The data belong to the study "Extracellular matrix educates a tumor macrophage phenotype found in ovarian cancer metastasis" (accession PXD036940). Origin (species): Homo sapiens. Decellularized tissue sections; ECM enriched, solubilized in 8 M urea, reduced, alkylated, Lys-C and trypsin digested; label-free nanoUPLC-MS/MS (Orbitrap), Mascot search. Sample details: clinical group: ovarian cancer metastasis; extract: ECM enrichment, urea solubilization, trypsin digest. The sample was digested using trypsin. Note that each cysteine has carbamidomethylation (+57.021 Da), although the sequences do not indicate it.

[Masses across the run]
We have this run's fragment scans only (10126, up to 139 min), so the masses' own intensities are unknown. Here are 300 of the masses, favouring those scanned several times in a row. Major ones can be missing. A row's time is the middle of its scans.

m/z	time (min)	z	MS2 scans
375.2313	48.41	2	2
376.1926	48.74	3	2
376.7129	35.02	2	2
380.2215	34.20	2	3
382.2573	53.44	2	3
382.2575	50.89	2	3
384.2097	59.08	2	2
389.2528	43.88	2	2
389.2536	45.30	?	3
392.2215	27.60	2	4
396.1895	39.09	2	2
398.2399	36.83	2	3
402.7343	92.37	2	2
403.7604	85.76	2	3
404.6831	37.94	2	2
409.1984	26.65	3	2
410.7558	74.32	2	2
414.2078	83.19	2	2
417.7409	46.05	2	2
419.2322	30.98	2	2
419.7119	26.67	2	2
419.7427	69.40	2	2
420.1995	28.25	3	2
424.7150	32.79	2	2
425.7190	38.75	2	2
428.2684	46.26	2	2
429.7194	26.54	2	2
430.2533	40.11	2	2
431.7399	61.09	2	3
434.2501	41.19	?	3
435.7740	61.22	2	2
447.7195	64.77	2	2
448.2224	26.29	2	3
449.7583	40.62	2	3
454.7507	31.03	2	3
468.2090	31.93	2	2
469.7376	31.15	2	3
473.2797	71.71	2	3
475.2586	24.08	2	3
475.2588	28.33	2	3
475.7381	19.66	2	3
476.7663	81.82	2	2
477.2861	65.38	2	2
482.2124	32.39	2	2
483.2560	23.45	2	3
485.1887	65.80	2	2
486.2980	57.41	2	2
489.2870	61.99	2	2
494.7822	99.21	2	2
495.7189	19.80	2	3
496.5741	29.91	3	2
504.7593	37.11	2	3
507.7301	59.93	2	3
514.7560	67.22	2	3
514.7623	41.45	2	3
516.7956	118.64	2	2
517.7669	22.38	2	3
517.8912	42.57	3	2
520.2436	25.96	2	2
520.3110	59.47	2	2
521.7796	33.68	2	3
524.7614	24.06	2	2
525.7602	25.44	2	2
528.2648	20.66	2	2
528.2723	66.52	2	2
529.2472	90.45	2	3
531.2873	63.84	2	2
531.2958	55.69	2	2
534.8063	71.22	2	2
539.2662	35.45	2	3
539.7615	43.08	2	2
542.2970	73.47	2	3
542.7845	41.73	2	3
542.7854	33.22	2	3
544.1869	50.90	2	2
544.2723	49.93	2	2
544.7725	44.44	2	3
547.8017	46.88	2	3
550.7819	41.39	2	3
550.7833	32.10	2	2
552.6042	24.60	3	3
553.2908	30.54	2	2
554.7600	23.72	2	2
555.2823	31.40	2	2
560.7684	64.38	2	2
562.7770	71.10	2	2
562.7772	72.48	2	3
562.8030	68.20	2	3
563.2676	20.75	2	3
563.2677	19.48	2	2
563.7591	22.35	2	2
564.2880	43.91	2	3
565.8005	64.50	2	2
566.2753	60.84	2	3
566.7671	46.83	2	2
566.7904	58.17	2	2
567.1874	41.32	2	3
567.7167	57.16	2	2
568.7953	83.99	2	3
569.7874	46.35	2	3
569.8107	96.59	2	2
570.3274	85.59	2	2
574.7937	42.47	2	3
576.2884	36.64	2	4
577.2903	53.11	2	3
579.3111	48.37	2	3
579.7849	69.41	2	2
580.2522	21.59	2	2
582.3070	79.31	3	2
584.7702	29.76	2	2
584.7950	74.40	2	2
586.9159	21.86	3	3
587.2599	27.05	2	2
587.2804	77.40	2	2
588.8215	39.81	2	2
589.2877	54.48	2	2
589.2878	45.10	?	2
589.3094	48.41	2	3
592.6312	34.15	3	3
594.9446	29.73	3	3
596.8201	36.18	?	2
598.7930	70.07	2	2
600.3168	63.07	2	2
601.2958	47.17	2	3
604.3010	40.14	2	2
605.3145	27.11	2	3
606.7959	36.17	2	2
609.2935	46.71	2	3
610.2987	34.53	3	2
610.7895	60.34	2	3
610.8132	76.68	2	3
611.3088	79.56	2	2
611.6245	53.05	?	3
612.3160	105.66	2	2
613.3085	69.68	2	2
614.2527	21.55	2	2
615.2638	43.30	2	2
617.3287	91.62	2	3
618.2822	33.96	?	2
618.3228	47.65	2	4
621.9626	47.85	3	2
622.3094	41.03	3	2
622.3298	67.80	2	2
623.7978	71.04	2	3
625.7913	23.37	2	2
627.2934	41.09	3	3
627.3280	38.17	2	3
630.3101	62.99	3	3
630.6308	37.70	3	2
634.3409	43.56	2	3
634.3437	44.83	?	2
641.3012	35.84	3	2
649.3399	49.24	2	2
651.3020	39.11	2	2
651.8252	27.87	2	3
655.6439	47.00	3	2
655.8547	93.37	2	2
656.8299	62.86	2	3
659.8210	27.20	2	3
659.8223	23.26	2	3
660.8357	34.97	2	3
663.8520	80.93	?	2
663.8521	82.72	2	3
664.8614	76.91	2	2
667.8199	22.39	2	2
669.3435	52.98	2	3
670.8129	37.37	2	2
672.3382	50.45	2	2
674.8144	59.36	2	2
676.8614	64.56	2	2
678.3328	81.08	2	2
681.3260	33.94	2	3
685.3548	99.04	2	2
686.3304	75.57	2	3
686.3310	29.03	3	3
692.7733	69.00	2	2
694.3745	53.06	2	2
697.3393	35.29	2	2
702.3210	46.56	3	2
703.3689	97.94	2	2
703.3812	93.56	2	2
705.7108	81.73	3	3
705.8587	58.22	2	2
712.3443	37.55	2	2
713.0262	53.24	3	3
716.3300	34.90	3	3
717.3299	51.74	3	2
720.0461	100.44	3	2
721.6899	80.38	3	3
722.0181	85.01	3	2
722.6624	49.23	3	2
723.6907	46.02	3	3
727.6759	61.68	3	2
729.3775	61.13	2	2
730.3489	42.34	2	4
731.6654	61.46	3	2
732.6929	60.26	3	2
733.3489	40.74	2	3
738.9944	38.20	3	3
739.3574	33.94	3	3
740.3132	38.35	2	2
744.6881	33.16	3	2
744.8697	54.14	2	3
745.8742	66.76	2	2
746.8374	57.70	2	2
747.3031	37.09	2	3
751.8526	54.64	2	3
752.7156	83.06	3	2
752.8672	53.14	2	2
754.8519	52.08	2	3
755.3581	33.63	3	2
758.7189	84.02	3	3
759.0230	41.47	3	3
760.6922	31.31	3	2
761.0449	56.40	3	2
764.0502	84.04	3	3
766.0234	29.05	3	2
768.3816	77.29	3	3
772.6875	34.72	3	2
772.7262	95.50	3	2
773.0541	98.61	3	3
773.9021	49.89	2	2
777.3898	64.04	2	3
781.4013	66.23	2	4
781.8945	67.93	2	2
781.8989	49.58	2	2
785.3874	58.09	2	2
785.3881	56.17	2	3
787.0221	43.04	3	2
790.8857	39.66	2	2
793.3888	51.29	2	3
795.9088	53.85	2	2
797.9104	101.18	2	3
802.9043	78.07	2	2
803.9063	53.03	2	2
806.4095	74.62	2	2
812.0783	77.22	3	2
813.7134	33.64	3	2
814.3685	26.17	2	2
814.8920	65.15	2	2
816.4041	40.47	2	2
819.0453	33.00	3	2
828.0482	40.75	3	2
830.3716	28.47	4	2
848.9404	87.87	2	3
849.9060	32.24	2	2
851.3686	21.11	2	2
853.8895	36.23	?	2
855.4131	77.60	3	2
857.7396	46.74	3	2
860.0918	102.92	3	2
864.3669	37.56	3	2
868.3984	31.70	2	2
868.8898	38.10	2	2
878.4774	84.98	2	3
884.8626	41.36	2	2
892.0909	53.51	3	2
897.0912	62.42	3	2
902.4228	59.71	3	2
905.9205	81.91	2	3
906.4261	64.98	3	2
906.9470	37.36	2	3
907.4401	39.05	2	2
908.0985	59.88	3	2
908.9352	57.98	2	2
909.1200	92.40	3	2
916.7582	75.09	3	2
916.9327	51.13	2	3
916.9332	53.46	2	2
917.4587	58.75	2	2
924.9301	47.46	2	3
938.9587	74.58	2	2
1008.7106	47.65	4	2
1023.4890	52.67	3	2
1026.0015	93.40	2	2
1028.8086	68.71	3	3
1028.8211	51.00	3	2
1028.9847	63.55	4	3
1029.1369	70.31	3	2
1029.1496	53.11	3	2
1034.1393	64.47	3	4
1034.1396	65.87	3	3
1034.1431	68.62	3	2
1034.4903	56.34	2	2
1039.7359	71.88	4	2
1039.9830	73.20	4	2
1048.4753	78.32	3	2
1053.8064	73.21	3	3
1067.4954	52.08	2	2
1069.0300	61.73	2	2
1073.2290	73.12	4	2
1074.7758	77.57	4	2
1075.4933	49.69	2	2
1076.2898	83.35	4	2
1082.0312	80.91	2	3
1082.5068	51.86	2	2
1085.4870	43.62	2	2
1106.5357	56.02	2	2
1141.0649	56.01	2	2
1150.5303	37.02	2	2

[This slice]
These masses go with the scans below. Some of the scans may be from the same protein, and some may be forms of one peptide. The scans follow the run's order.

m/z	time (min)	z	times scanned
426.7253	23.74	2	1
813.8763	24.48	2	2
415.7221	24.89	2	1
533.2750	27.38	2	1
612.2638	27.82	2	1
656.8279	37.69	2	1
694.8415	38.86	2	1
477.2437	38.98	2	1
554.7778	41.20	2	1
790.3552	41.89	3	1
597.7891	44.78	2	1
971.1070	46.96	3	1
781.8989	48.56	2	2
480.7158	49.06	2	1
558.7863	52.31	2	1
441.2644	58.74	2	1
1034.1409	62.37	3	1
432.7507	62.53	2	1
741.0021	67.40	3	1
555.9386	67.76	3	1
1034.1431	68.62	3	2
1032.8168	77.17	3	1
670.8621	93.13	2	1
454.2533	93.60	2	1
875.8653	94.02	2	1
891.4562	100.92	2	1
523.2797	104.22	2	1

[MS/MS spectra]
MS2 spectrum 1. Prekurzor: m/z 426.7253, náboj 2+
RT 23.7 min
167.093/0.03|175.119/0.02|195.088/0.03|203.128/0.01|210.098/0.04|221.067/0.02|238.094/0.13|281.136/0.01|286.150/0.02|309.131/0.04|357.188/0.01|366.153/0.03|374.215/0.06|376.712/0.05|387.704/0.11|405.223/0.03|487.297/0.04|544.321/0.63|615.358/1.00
Fragment annotation:
ion	m/z
y1 +R	175.12
y4 +AGA	374.22
y5 +L	487.30
y6 +G	544.32
y7 +A	615.36
y8^2 +H	376.71
b2 +(+43.01)-GH	238.09
b3 +A	309.13
b4 +G	366.15
y3-NH3	286.15
y4-NH3	357.19
a2	210.10
a3	281.14
Proposed peptides: {"(+43.01)-GHAGLAGAR": "85%"}
From: Collagen alpha-2(I) chain (COL1A2, P08123)

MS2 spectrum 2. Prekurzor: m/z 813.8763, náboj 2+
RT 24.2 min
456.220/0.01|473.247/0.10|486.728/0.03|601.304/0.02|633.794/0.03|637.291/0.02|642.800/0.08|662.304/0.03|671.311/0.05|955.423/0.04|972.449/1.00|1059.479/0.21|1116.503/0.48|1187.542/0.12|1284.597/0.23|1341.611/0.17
Fragment annotation:
ion	m/z
y4	473.25
y6 +GA	601.30
y10	972.45
y10^2	486.73
y11 +S	1059.48
y12 +G	1116.50
y13 +A	1187.54
y14 +P	1284.60
y14^2	642.80
y15 +G	1341.61
y15^2	671.31
y4-NH3	456.22
y10-NH3	955.42
y14-H2O^2	633.79
y15-H2O^2	662.30
b8-H2O	637.29
Proposed peptides: {"GEVGPAGSP(+15.99)GSNGAP(+15.99)GQR": "35%"}
From: Collagen alpha-1(III) chain (COL3A1, P02461), if the peptide is right

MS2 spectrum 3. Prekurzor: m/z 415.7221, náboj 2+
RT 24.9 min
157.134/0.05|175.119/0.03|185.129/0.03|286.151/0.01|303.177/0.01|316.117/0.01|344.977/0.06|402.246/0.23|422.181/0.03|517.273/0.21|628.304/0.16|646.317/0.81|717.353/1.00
Fragment annotation:
ion	m/z
y1 +R	175.12
y2 +Q	303.18
y3 +V	402.25
y4 +D	517.27
y5 +E	646.32
y6 +A	717.35
b2 +LA	185.13
y2-NH3	286.15
y5-H2O	628.30
a2	157.13
AED internal	316.12
Proposed peptides: {"LAEDVQR": "99%"}
From: EMILIN-1 (EMILIN1, Q9Y6C2)

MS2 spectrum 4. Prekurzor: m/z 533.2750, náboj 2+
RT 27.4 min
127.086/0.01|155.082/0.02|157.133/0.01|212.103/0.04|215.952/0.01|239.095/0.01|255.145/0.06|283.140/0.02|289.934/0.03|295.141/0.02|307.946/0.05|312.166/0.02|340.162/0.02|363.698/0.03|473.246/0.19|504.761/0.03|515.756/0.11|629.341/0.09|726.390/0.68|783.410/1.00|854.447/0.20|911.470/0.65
Fragment annotation:
ion	m/z
y5	473.25
y7 +GV	629.34
y8 +P	726.39
y8^2	363.70
y9 +G	783.41
y10 +A	854.45
y11 +G	911.47
y12^2 +P	504.76
b2 +GP	155.08
b3 +G	212.10
b4 +A	283.14
b5 +G	340.16
a2	127.09
a4	255.15
a5	312.17
Proposed peptides: {"GPGAGPGVGGPSR": "99%"}
From: EMILIN-1 (EMILIN1, Q9Y6C2)

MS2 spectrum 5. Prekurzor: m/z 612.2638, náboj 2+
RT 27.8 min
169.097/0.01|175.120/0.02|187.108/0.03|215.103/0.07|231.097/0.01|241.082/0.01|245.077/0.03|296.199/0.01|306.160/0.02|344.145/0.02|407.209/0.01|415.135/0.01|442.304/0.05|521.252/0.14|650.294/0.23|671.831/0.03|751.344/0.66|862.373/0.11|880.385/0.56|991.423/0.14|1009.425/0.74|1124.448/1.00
Fragment annotation:
ion	m/z
y1 +R	175.12
y2 +M	306.16
y3 +T	407.21
y4 +N	521.25
y5 +E	650.29
y6 +T	751.34
y7 +E	880.39
y8 +E	1009.43
y9 +D	1124.45
b2 +VD	215.10
b3 +E	344.15
y7-H2O	862.37
y8-H2O	991.42
a2	187.11
ET internal	231.10
DE internal	245.08
Proposed peptides: {"VDEETENTMR": "99%"}
From: Collagen alpha-1(XII) chain (COL12A1, Q99715)

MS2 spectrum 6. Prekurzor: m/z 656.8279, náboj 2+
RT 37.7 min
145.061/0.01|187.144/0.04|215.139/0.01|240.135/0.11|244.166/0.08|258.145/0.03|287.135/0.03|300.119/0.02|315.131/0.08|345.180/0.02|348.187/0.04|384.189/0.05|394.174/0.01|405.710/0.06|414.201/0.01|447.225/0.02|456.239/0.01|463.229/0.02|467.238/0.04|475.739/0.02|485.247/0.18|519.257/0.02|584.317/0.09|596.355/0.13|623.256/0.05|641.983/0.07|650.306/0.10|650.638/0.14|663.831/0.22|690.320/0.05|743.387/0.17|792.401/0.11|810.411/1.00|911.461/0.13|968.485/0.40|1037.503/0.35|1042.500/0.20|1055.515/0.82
Fragment annotation:
ion	m/z
y3 +SNK	348.19
y4 +H	485.25
y5 +V	584.32
y7 +PE	810.41
y7^2	405.71
y8 +T	911.46
y8^2	456.24
y9 +G	968.49
y10 +S	1055.52
b1 +(+43.01)-T	145.06
b2 +L	258.15
b3 +S	345.18
y4-H2O	467.24
y7-H2O	792.40
y8-H2O^2	447.23
y9-H2O^2	475.74
y10-H2O	1037.50
y10-H2O^2	519.26
b2-H2O	240.14
b4-H2O	384.19
PEVH internal	463.23
Proposed peptides: {"(+43.01)-TLSGTPEVHSNK": "90%"}
From: Collagen alpha-3(VI) chain (COL6A3, P12111)

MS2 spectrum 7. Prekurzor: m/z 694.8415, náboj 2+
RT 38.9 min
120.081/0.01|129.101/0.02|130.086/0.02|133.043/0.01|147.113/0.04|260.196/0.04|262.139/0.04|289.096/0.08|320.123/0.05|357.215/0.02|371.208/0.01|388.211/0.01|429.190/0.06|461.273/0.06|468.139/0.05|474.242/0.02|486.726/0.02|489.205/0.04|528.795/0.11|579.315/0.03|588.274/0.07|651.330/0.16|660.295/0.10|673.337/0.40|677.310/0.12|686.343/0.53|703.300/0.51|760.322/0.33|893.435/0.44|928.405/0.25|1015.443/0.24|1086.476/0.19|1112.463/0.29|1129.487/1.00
Fragment annotation:
ion	m/z
y1 +K	147.11
y2 +L	260.20
y4 +SN	461.27
y10^2	528.80
b4	489.21
b5 +V	588.27
b6 +D	703.30
b7 +G	760.32
b8^2 +P	429.19
b9 +A	928.41
b10 +S	1015.44
b11 +N	1129.49
y1-H2O	129.10
y1-NH3	130.09
y3-NH3	357.22
b11-NH3	1112.46
Proposed peptides: {"(+43.01)-SSDRVDGPASNLK": "70%"}
From: Collagen alpha-3(VI) chain (COL6A3, P12111), if the peptide is right

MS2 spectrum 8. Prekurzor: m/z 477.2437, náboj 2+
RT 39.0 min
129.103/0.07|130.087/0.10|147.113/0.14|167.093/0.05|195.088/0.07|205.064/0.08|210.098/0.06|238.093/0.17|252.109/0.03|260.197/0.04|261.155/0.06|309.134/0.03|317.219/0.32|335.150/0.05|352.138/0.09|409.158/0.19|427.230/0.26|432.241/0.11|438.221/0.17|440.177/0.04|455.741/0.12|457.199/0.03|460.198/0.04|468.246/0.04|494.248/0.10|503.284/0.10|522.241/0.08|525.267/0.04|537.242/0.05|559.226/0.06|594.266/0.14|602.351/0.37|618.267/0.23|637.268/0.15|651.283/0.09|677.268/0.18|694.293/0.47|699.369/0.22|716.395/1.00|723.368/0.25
Fragment annotation:
ion	m/z
y1 +K	147.11
y2 +L	260.20
y3 +G	317.22
y4 +D	432.24
y6 +GL	602.35
y7 +N	716.40
y8^2 +H	427.23
b2 +(+43.01)-GH	238.09
b3 +N	352.14
b4 +G	409.16
b5 +L	522.24
b6 +D	637.27
b7 +G	694.29
y1-H2O	129.10
y1-NH3	130.09
y7-NH3	699.37
b7-NH3	677.27
a2	210.10
a5	494.25
HN internal	252.11
HNG internal	309.13
Proposed peptides: {"(+43.01)-GHNGLDGLK": "90%"}
From: Collagen alpha-2(I) chain (COL1A2, P08123)

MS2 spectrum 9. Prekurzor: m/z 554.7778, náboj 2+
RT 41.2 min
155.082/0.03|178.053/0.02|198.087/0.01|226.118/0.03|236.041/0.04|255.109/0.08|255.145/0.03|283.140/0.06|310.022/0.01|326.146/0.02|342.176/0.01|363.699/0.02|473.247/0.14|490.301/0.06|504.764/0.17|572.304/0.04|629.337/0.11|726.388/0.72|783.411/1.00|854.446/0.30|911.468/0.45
Relative to scan 4, the neutral mass is about 43.01 Da heavier. The peaks in common include scan 4's y5, y7, y8, y8^2, y9, y10, y11 and y12^2. Moved by the same mass: scan 4's b2 to 198.09, b3 to 255.11, b4 to 326.15.
Fragment annotation:
ion	m/z
y5	473.25
y7 +GV	629.34
y8 +P	726.39
y8^2	363.70
y9 +G	783.41
y10 +A	854.45
y11 +G	911.47
y12^2 +P	504.76
b2 +(+43.01)-GP	198.09
b3 +G	255.11
b4 +A	326.15
y3-NH3	342.18
PG internal	155.08
PGA internal	226.12
PGAG internal	283.14
Proposed peptides: {"(+43.01)-GPGAGPGVGGPSR": "85%"}
From: EMILIN-1 (EMILIN1, Q9Y6C2)

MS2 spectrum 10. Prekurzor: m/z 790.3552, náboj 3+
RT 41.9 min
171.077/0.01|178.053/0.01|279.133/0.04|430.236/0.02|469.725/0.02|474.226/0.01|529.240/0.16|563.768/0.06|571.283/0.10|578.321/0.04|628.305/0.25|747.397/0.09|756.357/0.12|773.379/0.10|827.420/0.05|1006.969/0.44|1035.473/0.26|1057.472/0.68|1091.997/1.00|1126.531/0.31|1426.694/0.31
Fragment annotation:
ion	m/z
y4	474.23
y5 +P	571.28
y6 +G	628.31
y7 +Q	756.36
y20^2	1006.97
y21^2 +G	1035.47
y22^2 +P(+15.99)	1092.00
b11	1057.47
b11^2	529.24
P(+15.99)G internal	171.08
Proposed peptides: {"GEP(+15.99)GP(+15.99)GGRP(+15.99)GFPGTP(+15.99)GMQGPP(+15.99)GER": "15%", "GEP(+15.99)GPGGRP(+15.99)GFP(+15.99)GTP(+15.99)GMQGPP(+15.99)GER": "10%", "GEP(+15.99)GP(+15.99)GGRPGFP(+15.99)GTP(+15.99)GMQGPP(+15.99)GER": "10%"}
From: Collagen alpha-1(XII) chain (COL12A1, Q99715), if the peptide is right

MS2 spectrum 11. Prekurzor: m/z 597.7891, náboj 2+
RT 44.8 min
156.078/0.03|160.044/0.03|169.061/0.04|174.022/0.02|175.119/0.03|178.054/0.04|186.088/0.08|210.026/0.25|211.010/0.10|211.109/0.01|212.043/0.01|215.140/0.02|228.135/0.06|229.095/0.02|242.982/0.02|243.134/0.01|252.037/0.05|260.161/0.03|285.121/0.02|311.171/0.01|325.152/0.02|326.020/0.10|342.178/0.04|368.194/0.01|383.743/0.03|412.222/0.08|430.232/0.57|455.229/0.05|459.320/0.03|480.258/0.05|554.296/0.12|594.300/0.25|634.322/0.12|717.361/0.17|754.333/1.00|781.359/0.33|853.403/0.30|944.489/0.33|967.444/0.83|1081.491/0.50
Fragment annotation:
ion	m/z
y1 +R	175.12
y4 +FAS	480.26
y5 +N	594.30
y6 +C	754.33
y7 +V	853.40
y8 +N	967.44
y9 +N	1081.49
b2 +IN	228.14
b3 +N	342.18
b2-NH3	211.11
b3-NH3	325.15
NN internal	229.10
Proposed peptides: {"INNVCNFASR": "99%"}
From: Collagen alpha-1(IV) chain (COL4A1, P02462) (or a close relative)

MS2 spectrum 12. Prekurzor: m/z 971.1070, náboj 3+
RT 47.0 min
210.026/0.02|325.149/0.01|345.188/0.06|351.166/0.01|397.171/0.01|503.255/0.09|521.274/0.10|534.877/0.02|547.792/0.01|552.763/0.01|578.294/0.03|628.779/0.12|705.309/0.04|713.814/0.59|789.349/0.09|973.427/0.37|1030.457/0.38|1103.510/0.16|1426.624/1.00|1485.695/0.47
Fragment annotation:
ion	m/z
y3 +P(+15.99)GR	345.19
y5 +GT	503.26
y8 +GND	789.35
y10 +P(+15.99)A	973.43
y11 +G	1030.46
y13^2 +PE	628.78
y15 +P(+15.99)G	1426.62
y15^2	713.81
b4	325.15
b6 +PV	521.27
b7 +G	578.29
b13	1103.51
b17	1485.70
EP(+15.99)GP internal	397.17
Proposed peptides: {"GPP(+15.99)GPVGPP(+15.99)GSNGPVGEP(+15.99)GPEGP(+15.99)AGNDGTP(+15.99)GR": "35%"}
From: Collagen alpha-2(V) chain (COL5A2, P05997), if the peptide is right

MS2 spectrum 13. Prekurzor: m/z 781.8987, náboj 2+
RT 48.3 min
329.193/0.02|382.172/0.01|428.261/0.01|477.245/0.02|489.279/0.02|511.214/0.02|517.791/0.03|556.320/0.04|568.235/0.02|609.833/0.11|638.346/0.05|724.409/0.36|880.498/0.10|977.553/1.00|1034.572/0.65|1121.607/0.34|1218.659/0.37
Fragment annotation:
ion	m/z
y3 +GPR	329.19
y4 +V	428.26
y6 +GA	556.32
y8 +PA	724.41
y10 +VG	880.50
y11 +P	977.55
y11^2	489.28
y12 +G	1034.57
y12^2	517.79
y13 +S	1121.61
y14 +P	1218.66
y14^2	609.83
y15^2 +G	638.35
b6-H2O	511.21
b7-H2O	568.24
Proposed peptides: {"GETGPSGPVGPAGAVGPR": "99%"}
From: Collagen alpha-2(I) chain (COL1A2, P08123)

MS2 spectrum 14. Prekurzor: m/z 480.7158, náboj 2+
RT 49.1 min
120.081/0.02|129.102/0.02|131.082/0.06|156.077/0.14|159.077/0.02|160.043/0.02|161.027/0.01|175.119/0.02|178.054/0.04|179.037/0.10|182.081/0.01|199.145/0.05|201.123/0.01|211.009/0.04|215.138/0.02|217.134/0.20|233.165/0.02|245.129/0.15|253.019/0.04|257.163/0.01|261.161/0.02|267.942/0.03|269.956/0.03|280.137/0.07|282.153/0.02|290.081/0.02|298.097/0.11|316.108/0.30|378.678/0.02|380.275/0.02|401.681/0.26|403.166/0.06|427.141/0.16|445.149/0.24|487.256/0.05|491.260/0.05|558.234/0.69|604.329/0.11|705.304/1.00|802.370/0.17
Fragment annotation:
ion	m/z
y1 +H	156.08
y2 +C	316.11
y3 +E	445.15
y4 +I	558.23
y5 +F	705.30
y6^2 +P	401.68
b2 +SA	159.08
y2-H2O	298.10
y3-H2O	427.14
a2	131.08
PF-CO internal	217.13
FI-CO internal	233.17
PF internal	245.13
FI internal	261.16
EC internal	290.08
IEC internal	403.17
PFIE internal	487.26
F immonium	120.08
Proposed peptides: {"SAPFIECH": "99%"}
From: Collagen alpha-1(IV) chain (COL4A1, P02462) (or a close relative)

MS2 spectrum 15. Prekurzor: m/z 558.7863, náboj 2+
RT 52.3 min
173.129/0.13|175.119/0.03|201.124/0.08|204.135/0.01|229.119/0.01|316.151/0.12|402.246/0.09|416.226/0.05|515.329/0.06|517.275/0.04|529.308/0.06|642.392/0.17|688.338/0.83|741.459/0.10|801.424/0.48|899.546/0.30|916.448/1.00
Fragment annotation:
ion	m/z
y1 +R	175.12
y3 +NI	402.25
y4 +D	517.28
y6 +GN	688.34
y7 +I	801.42
y8 +D	916.45
b2 +SL	201.12
b3 +D	316.15
a2	173.13
LD internal	229.12
Proposed peptides: {"SLDIGNDNIR": "99%"}
From: Collagen alpha-3(VI) chain (COL6A3, P12111)

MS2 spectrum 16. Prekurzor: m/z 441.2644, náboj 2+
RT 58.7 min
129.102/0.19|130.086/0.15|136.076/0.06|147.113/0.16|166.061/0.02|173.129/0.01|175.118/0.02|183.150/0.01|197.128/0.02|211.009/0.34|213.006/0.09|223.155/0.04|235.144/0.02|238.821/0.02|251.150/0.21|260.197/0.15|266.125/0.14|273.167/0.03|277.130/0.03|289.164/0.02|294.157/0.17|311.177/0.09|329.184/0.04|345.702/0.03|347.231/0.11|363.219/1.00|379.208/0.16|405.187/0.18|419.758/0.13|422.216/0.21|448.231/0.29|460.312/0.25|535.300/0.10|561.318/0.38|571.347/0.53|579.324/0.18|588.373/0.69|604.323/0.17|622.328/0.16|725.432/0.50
Fragment annotation:
ion	m/z
y1 +K	147.11
y2 +L	260.20
y3 +S	347.23
y4 +L	460.31
y5 +Q	588.37
y6 +H	725.43
y6^2	363.22
b2 +(+43.01)-LH	294.16
b3 +Q	422.22
b4 +L	535.30
b5 +S	622.33
y1-NH3	130.09
y5-NH3	571.35
b3-NH3	405.19
b5-H2O	604.32
a1	129.10
HQ internal	266.13
QLS internal	329.18
HQL internal	379.21
Proposed peptides: {"(+43.01)-LHQLSLK": "90%"}
From: EMILIN-1 (EMILIN1, Q9Y6C2) (or a close relative)

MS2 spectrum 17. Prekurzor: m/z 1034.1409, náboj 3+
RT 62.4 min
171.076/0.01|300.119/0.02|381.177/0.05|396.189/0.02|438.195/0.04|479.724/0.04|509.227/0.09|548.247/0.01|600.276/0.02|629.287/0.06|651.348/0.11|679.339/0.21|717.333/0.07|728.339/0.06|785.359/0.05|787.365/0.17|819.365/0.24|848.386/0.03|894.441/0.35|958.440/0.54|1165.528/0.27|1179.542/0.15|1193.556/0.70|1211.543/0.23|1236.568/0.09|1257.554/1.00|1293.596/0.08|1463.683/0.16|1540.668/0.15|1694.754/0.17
Fragment annotation:
ion	m/z
y7	717.33
y10 +P(+15.99)GA	958.44
y10^2	479.72
y13 +P(+15.99)GE	1257.55
y13^2	629.29
y16 +PGE	1540.67
y17^2 +P	819.37
y18 +G	1694.75
y25^2	1211.54
b8	679.34
b16	1463.68
y10-CH4SO	894.44
y13-CH4SO	1193.56
y17-CH4SO^2	787.37
y25-CH4SO^2	1179.54
a8	651.35
P(+15.99)G internal	171.08
GEP(+15.99) internal	300.12
P(+15.99)GPP(+15.99) internal	381.18
P(+15.99)GPQ internal	396.19
P(+15.99)GPP(+15.99)G internal	438.20
P(+15.99)GPQGF internal	600.28
Proposed peptides: {"GLP(+15.99)GPP(+15.99)GAP(+15.99)GPQGFQGPPGEP(+15.99)GEP(+15.99)GASGPM(+15.99)GPR": "35%"}
From: Collagen alpha-1(I) chain (COL1A1, P02452), if the peptide is right

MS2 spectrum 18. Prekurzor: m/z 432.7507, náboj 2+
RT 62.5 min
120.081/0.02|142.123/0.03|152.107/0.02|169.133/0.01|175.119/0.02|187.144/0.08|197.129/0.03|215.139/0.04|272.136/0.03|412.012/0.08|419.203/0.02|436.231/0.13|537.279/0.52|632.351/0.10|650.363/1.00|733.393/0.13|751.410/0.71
Fragment annotation:
ion	m/z
y1 +R	175.12
y3 +FN	436.23
y4 +T	537.28
y5 +L	650.36
y6 +T	751.41
b2 +LT	215.14
y2-NH3	272.14
y3-NH3	419.20
y5-H2O	632.35
y6-H2O	733.39
b2-H2O	197.13
a2	187.14
F immonium	120.08
Proposed peptides: {"LTLTFNR": "99%"}
From: ATP synthase F(1) complex subunit gamma, mitochondrial (ATP5F1C, P36542)

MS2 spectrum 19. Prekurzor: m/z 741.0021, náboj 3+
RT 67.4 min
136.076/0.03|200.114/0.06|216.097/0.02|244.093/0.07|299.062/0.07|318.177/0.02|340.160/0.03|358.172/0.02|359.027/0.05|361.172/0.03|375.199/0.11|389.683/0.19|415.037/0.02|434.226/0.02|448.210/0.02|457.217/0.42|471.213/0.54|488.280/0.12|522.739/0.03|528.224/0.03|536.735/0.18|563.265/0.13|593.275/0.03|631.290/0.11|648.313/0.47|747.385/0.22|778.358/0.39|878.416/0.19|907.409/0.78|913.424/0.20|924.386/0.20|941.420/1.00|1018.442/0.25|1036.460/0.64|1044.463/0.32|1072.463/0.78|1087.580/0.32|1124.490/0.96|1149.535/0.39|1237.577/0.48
Fragment annotation:
ion	m/z
y3 +NGK	318.18
y4 +G	375.20
y5 +L	488.28
y6 +C	648.31
y7 +V	747.39
y8 +C	907.41
y9 +E	1036.46
y10 +L	1149.54
b1 +(+43.01)-R	200.11
b3 +PH	434.23
b4 +E	563.27
b6^2 +TG	361.17
b7 +G	778.36
b7^2	389.68
b8 +Y	941.42
b8^2	471.21
b9 +M	1072.46
b9^2	536.74
b10^2 +L	593.28
y4-NH3	358.17
y6-NH3	631.29
y9-H2O	1018.44
b8-NH3	924.39
b9-NH3^2	528.22
a8	913.42
a9	1044.46
TGG internal	216.10
Y immonium	136.08
Proposed peptides: {"(+43.01)-RPHETGGYMLECVCLGNGK": "85%"}
From: Fibronectin (FN1, P02751)

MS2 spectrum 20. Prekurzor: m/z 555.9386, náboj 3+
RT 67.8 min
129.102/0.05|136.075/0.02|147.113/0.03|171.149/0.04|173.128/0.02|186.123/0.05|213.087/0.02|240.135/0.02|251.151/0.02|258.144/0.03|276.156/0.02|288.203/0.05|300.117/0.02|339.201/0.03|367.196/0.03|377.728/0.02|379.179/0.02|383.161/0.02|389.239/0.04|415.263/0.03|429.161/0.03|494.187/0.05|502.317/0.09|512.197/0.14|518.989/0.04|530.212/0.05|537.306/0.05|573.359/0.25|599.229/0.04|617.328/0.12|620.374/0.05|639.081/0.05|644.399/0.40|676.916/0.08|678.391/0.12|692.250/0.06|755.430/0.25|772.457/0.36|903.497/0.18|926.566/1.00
Fragment annotation:
ion	m/z
y1 +K	147.11
y2 +E	276.16
y3 +L	389.24
y4 +L	502.32
y5 +A	573.36
y6 +A	644.40
y7 +Q	772.46
y8 +M	903.50
y1-H2O	129.10
y2-H2O	258.14
y7-NH3	755.43
y7-H2O^2	377.73
b2-H2O	213.09
b4-H2O	429.16
b5-H2O	530.21
Proposed peptides: {"ETN(+0.98)TTSQMQAALLEK": "90%"}
From: EMILIN-1 (EMILIN1, Q9Y6C2)

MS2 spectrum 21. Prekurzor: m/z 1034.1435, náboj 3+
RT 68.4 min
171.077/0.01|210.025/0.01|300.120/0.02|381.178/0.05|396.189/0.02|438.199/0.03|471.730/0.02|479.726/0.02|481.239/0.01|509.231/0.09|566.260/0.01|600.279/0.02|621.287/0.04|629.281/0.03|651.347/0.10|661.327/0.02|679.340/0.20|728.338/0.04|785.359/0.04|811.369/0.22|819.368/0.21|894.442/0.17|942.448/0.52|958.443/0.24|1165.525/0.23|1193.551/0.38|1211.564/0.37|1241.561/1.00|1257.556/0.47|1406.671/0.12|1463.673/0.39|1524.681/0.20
Fragment annotation:
ion	m/z
y10	942.45
y10^2	471.73
y13 +P(+15.99)GE	1241.56
y13^2	621.29
y16 +PGE	1524.68
y17^2 +P(+15.99)	819.37
y25^2	1211.56
b8	679.34
b15	1406.67
b16 +G	1463.67
b8-H2O	661.33
a8	651.35
P(+15.99)G internal	171.08
GEP(+15.99) internal	300.12
P(+15.99)GPP(+15.99) internal	381.18
P(+15.99)GPQ internal	396.19
P(+15.99)GPP(+15.99)G internal	438.20
P(+15.99)GPQGF internal	600.28
Proposed peptides: {"GLP(+15.99)GPP(+15.99)GAP(+15.99)GPQGFQGP(+15.99)PGEP(+15.99)GEPGASGPM(+15.99)GPR": "25%", "GLP(+15.99)GP(+15.99)PGAP(+15.99)GPQGFQGP(+15.99)PGEP(+15.99)GEP(+15.99)GASGPMGPR": "10%"}
From: Collagen alpha-1(I) chain (COL1A1, P02452), if the peptide is right

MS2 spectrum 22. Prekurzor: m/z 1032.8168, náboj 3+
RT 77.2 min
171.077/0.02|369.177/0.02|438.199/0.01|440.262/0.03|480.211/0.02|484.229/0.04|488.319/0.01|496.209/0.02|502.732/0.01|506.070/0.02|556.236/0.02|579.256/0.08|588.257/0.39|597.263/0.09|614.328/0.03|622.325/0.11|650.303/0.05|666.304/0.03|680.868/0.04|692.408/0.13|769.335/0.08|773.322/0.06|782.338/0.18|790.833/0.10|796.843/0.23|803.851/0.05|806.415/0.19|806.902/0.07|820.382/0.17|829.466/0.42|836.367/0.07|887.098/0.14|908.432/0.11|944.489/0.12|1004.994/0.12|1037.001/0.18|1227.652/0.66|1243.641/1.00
Fragment annotation:
ion	m/z
y4	488.32
y6 +GF	692.41
y7 +H	829.47
y8 +D	944.49
y11 +P(+15.99)SV	1243.64
y11^2	622.33
y15^2	806.42
y17^2 +M(+15.99)G	908.43
P(+15.99)G internal	171.08
P(+15.99)PGT internal	369.18
P(+15.99)GPP(+15.99)G internal	438.20
PP(+15.99)GPD internal	480.21
Proposed peptides: {"GFP(+15.99)GPP(+15.99)GPDGLP(+15.99)GSM(+15.99)GP(+15.99)PGTP(+15.99)SVDHGFLVTR": "15%", "GFP(+15.99)GP(+15.99)PGPDGLP(+15.99)GSM(+15.99)GPP(+15.99)GTP(+15.99)SVDHGFLVTR": "15%", "GFP(+15.99)GP(+15.99)PGPDGLP(+15.99)GSM(+15.99)GP(+15.99)P(+15.99)GTPSVDHGFLVTR": "5%"}
From: Collagen alpha-1(IV) chain (COL4A1, P02462), if the peptide is right

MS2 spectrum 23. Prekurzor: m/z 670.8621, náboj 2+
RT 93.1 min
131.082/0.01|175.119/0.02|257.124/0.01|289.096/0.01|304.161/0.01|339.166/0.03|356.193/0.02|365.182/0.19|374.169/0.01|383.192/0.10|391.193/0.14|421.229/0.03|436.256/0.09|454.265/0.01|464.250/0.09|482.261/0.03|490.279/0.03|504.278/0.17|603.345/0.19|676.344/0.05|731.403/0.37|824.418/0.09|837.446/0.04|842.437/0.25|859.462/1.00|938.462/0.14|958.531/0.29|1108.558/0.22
Fragment annotation:
ion	m/z
y1 +R	175.12
y2 +E	304.16
y3 +S	391.19
y4 +I	504.28
y5 +V	603.35
y6 +Q	731.40
y7 +Q	859.46
y8 +V	958.53
b4	383.19
b5 +V	482.26
b8 +QQV	837.45
y3-NH3	374.17
y7-NH3	842.44
y7-H2O^2	421.23
b4-H2O	365.18
b5-H2O	464.25
a5	454.27
QQ internal	257.12
VQQ internal	356.19
Proposed peptides: {"(-17.03)-QLGTVQQVISER": "99%"}
From: Collagen alpha-3(VI) chain (COL6A3, P12111)

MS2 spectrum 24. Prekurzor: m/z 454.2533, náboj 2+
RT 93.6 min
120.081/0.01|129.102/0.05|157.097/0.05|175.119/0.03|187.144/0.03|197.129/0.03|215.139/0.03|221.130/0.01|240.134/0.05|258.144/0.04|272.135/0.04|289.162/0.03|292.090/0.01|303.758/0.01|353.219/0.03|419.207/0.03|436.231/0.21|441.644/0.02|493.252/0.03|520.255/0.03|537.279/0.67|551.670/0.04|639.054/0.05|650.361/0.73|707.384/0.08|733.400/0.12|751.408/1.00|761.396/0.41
Compared with scan 18, the neutral mass is about 43.01 Da heavier. Recurring here: scan 18's y1, y3, y4, y5 and y6. Shifted by that mass: scan 18's b2 to 258.14.
Fragment annotation:
ion	m/z
y1 +R	175.12
y2 +N	289.16
y3 +F	436.23
y4 +T	537.28
y5 +L	650.36
y6 +T	751.41
b1 +(+43.01)-L	157.10
b2 +T	258.14
y2-NH3	272.14
y3-NH3	419.21
y4-NH3	520.26
b2-H2O	240.13
b3-H2O	353.22
a1	129.10
TL-CO internal	187.14
TL-H2O internal	197.13
TL internal	215.14
F immonium	120.08
Proposed peptides: {"(+43.01)-LTLTFNR": "90%"}
From: ATP synthase F(1) complex subunit gamma, mitochondrial (ATP5F1C, P36542)

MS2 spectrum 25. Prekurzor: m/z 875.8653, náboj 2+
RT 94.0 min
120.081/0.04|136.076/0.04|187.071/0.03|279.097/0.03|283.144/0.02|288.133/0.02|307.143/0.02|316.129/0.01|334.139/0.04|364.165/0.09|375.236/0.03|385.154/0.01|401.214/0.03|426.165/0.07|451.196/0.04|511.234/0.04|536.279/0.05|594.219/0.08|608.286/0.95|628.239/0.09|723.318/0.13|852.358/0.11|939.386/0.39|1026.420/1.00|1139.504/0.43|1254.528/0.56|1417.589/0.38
Fragment annotation:
ion	m/z
y2 +CK	307.14
y3 +G	364.17
y4 +F	511.23
y5 +P	608.29
y6 +D	723.32
y7 +E	852.36
y8 +S	939.39
y9 +S	1026.42
y10 +L	1139.50
y11 +D	1254.53
y12 +Y	1417.59
b2 +EG	187.07
b3 +F	334.14
b3-H2O	316.13
b5-H2O	594.22
YD internal	279.10
FYD internal	426.17
F immonium	120.08
Y immonium	136.08
Proposed peptides: {"EGFYDLSSEDPFGCK": "99%"}
From: Laminin subunit beta-1 (LAMB1, P07942)

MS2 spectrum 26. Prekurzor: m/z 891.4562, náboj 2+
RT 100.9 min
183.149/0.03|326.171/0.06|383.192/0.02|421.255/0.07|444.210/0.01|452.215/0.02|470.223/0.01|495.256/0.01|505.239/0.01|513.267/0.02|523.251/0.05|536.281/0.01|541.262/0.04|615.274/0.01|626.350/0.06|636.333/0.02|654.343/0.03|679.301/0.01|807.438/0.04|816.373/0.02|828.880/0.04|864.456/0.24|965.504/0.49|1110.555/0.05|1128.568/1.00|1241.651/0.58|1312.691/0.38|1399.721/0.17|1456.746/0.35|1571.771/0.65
Fragment annotation:
ion	m/z
y3 +FVR	421.26
y4 +D	536.28
y7 +SAL	807.44
y8 +G	864.46
y9 +T	965.50
y10 +Y	1128.57
y11 +L	1241.65
y12 +A	1312.69
y13 +S	1399.72
y14 +G	1456.75
y15 +D	1571.77
b3 +PLD	326.17
b4 +G	383.19
b5 +S	470.22
b6 +A	541.26
b7 +L	654.34
y10-H2O	1110.56
b5-H2O	452.22
b6-H2O	523.25
b7-H2O	636.33
a2	183.15
a6	513.27
a7	626.35
Proposed peptides: {"PLDGSALYTGSALDFVR": "99%"}
From: Collagen alpha-3(VI) chain (COL6A3, P12111)

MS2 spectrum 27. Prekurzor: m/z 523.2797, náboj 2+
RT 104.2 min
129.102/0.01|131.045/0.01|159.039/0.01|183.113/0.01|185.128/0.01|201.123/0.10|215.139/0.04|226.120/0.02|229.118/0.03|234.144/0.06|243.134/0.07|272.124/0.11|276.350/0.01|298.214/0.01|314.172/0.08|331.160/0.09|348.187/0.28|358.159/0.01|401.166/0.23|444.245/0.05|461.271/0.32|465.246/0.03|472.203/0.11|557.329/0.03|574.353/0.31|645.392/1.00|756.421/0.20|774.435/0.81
Fragment annotation:
ion	m/z
y2 +SK	234.14
y3 +N	348.19
y4 +L	461.27
y5 +L	574.35
y6 +A	645.39
y7 +E	774.44
b1 +(+43.01)-D	159.04
b2 +L	272.12
b3 +E	401.17
b4 +A	472.20
y1-H2O	129.10
y3-NH3	331.16
y4-NH3	444.25
y5-NH3	557.33
y7-H2O	756.42
a1	131.05
AL internal	185.13
LE-CO internal	215.14
LE internal	243.13
ALL internal	298.21
LEA internal	314.17
Proposed peptides: {"(+43.01)-DLEALLNSK": "90%"}
From: Prelamin-A/C (LMNA, P02545)

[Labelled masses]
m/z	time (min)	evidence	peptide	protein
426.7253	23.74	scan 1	(+43.01)-GHAGLAGAR	COL1A2
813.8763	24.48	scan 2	GEVGPAGSP(+15.99)GSNGAP(+15.99)GQR (only a guess)	COL3A1, if the peptide is right
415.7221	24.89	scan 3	LAEDVQR	EMILIN1
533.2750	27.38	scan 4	GPGAGPGVGGPSR	EMILIN1
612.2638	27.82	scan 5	VDEETENTMR	COL12A1
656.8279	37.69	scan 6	(+43.01)-TLSGTPEVHSNK	COL6A3
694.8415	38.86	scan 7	(+43.01)-SSDRVDGPASNLK (uncertain)	COL6A3, if the peptide is right
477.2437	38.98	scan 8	(+43.01)-GHNGLDGLK	COL1A2
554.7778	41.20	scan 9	(+43.01)-GPGAGPGVGGPSR	EMILIN1
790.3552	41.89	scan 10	GEP(+15.99)GP(+15.99)GGRP(+15.99)GFPGTP(+15.99)GMQGPP(+15.99)GER (only a guess)	COL12A1, if the peptide is right
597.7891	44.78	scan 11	INNVCNFASR	COL4A1 (or a close relative)
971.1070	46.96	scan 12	GPP(+15.99)GPVGPP(+15.99)GSNGPVGEP(+15.99)GPEGP(+15.99)AGNDGTP(+15.99)GR (only a guess)	COL5A2, if the peptide is right
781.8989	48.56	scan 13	GETGPSGPVGPAGAVGPR	COL1A2
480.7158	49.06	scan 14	SAPFIECH	COL4A1 (or a close relative)
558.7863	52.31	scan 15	SLDIGNDNIR	COL6A3
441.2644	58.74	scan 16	(+43.01)-LHQLSLK	EMILIN1 (or a close relative)
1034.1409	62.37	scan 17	GLP(+15.99)GPP(+15.99)GAP(+15.99)GPQGFQGPPGEP(+15.99)GEP(+15.99)GASGPM(+15.99)GPR (only a guess)	COL1A1, if the peptide is right
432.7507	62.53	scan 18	LTLTFNR	ATP5F1C
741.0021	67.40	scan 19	(+43.01)-RPHETGGYMLECVCLGNGK	FN1
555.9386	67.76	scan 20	ETN(+0.98)TTSQMQAALLEK	EMILIN1
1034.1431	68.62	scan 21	GLP(+15.99)GPP(+15.99)GAP(+15.99)GPQGFQGP(+15.99)PGEP(+15.99)GEPGASGPM(+15.99)GPR (only a guess)	COL1A1, if the peptide is right
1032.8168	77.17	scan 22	GFP(+15.99)GPP(+15.99)GPDGLP(+15.99)GSM(+15.99)GP(+15.99)PGTP(+15.99)SVDHGFLVTR (only a guess)	COL4A1, if the peptide is right
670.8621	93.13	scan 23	(-17.03)-QLGTVQQVISER	COL6A3
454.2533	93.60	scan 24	(+43.01)-LTLTFNR	ATP5F1C
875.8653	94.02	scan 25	EGFYDLSSEDPFGCK	LAMB1
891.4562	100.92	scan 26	PLDGSALYTGSALDFVR	COL6A3
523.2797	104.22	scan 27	(+43.01)-DLEALLNSK	LMNA

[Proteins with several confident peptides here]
- Scans 1, 8 and 13: 3 peptides of Collagen alpha-2(I) chain (COL1A2, P08123). These scans cover residues 181-189, 511-519 and 979-996 of its 1366 residues.
- Scans 3, 4, 9, 16 and 20: 4 peptides of EMILIN-1 (EMILIN1, Q9Y6C2). These scans cover residues 206-212, 611-623, 764-778 and 804-810 of its 1016 residues. 1 of the peptides could also come from a close relative.
- Scans 6, 15, 23 and 26: 4 peptides of Collagen alpha-3(VI) chain (COL6A3, P12111). These scans cover residues 517-533, 626-637, 668-677 and 1193-1204 of its 3177 residues. Scan 7 may belong here too.
- Scans 11 and 14: 2 peptides of Collagen alpha-1(IV) chain (COL4A1, P02462). These scans cover residues 1507-1516 and 1610-1617 of its 1669 residues. Each could also come from a close relative. Scan 22 may belong here too.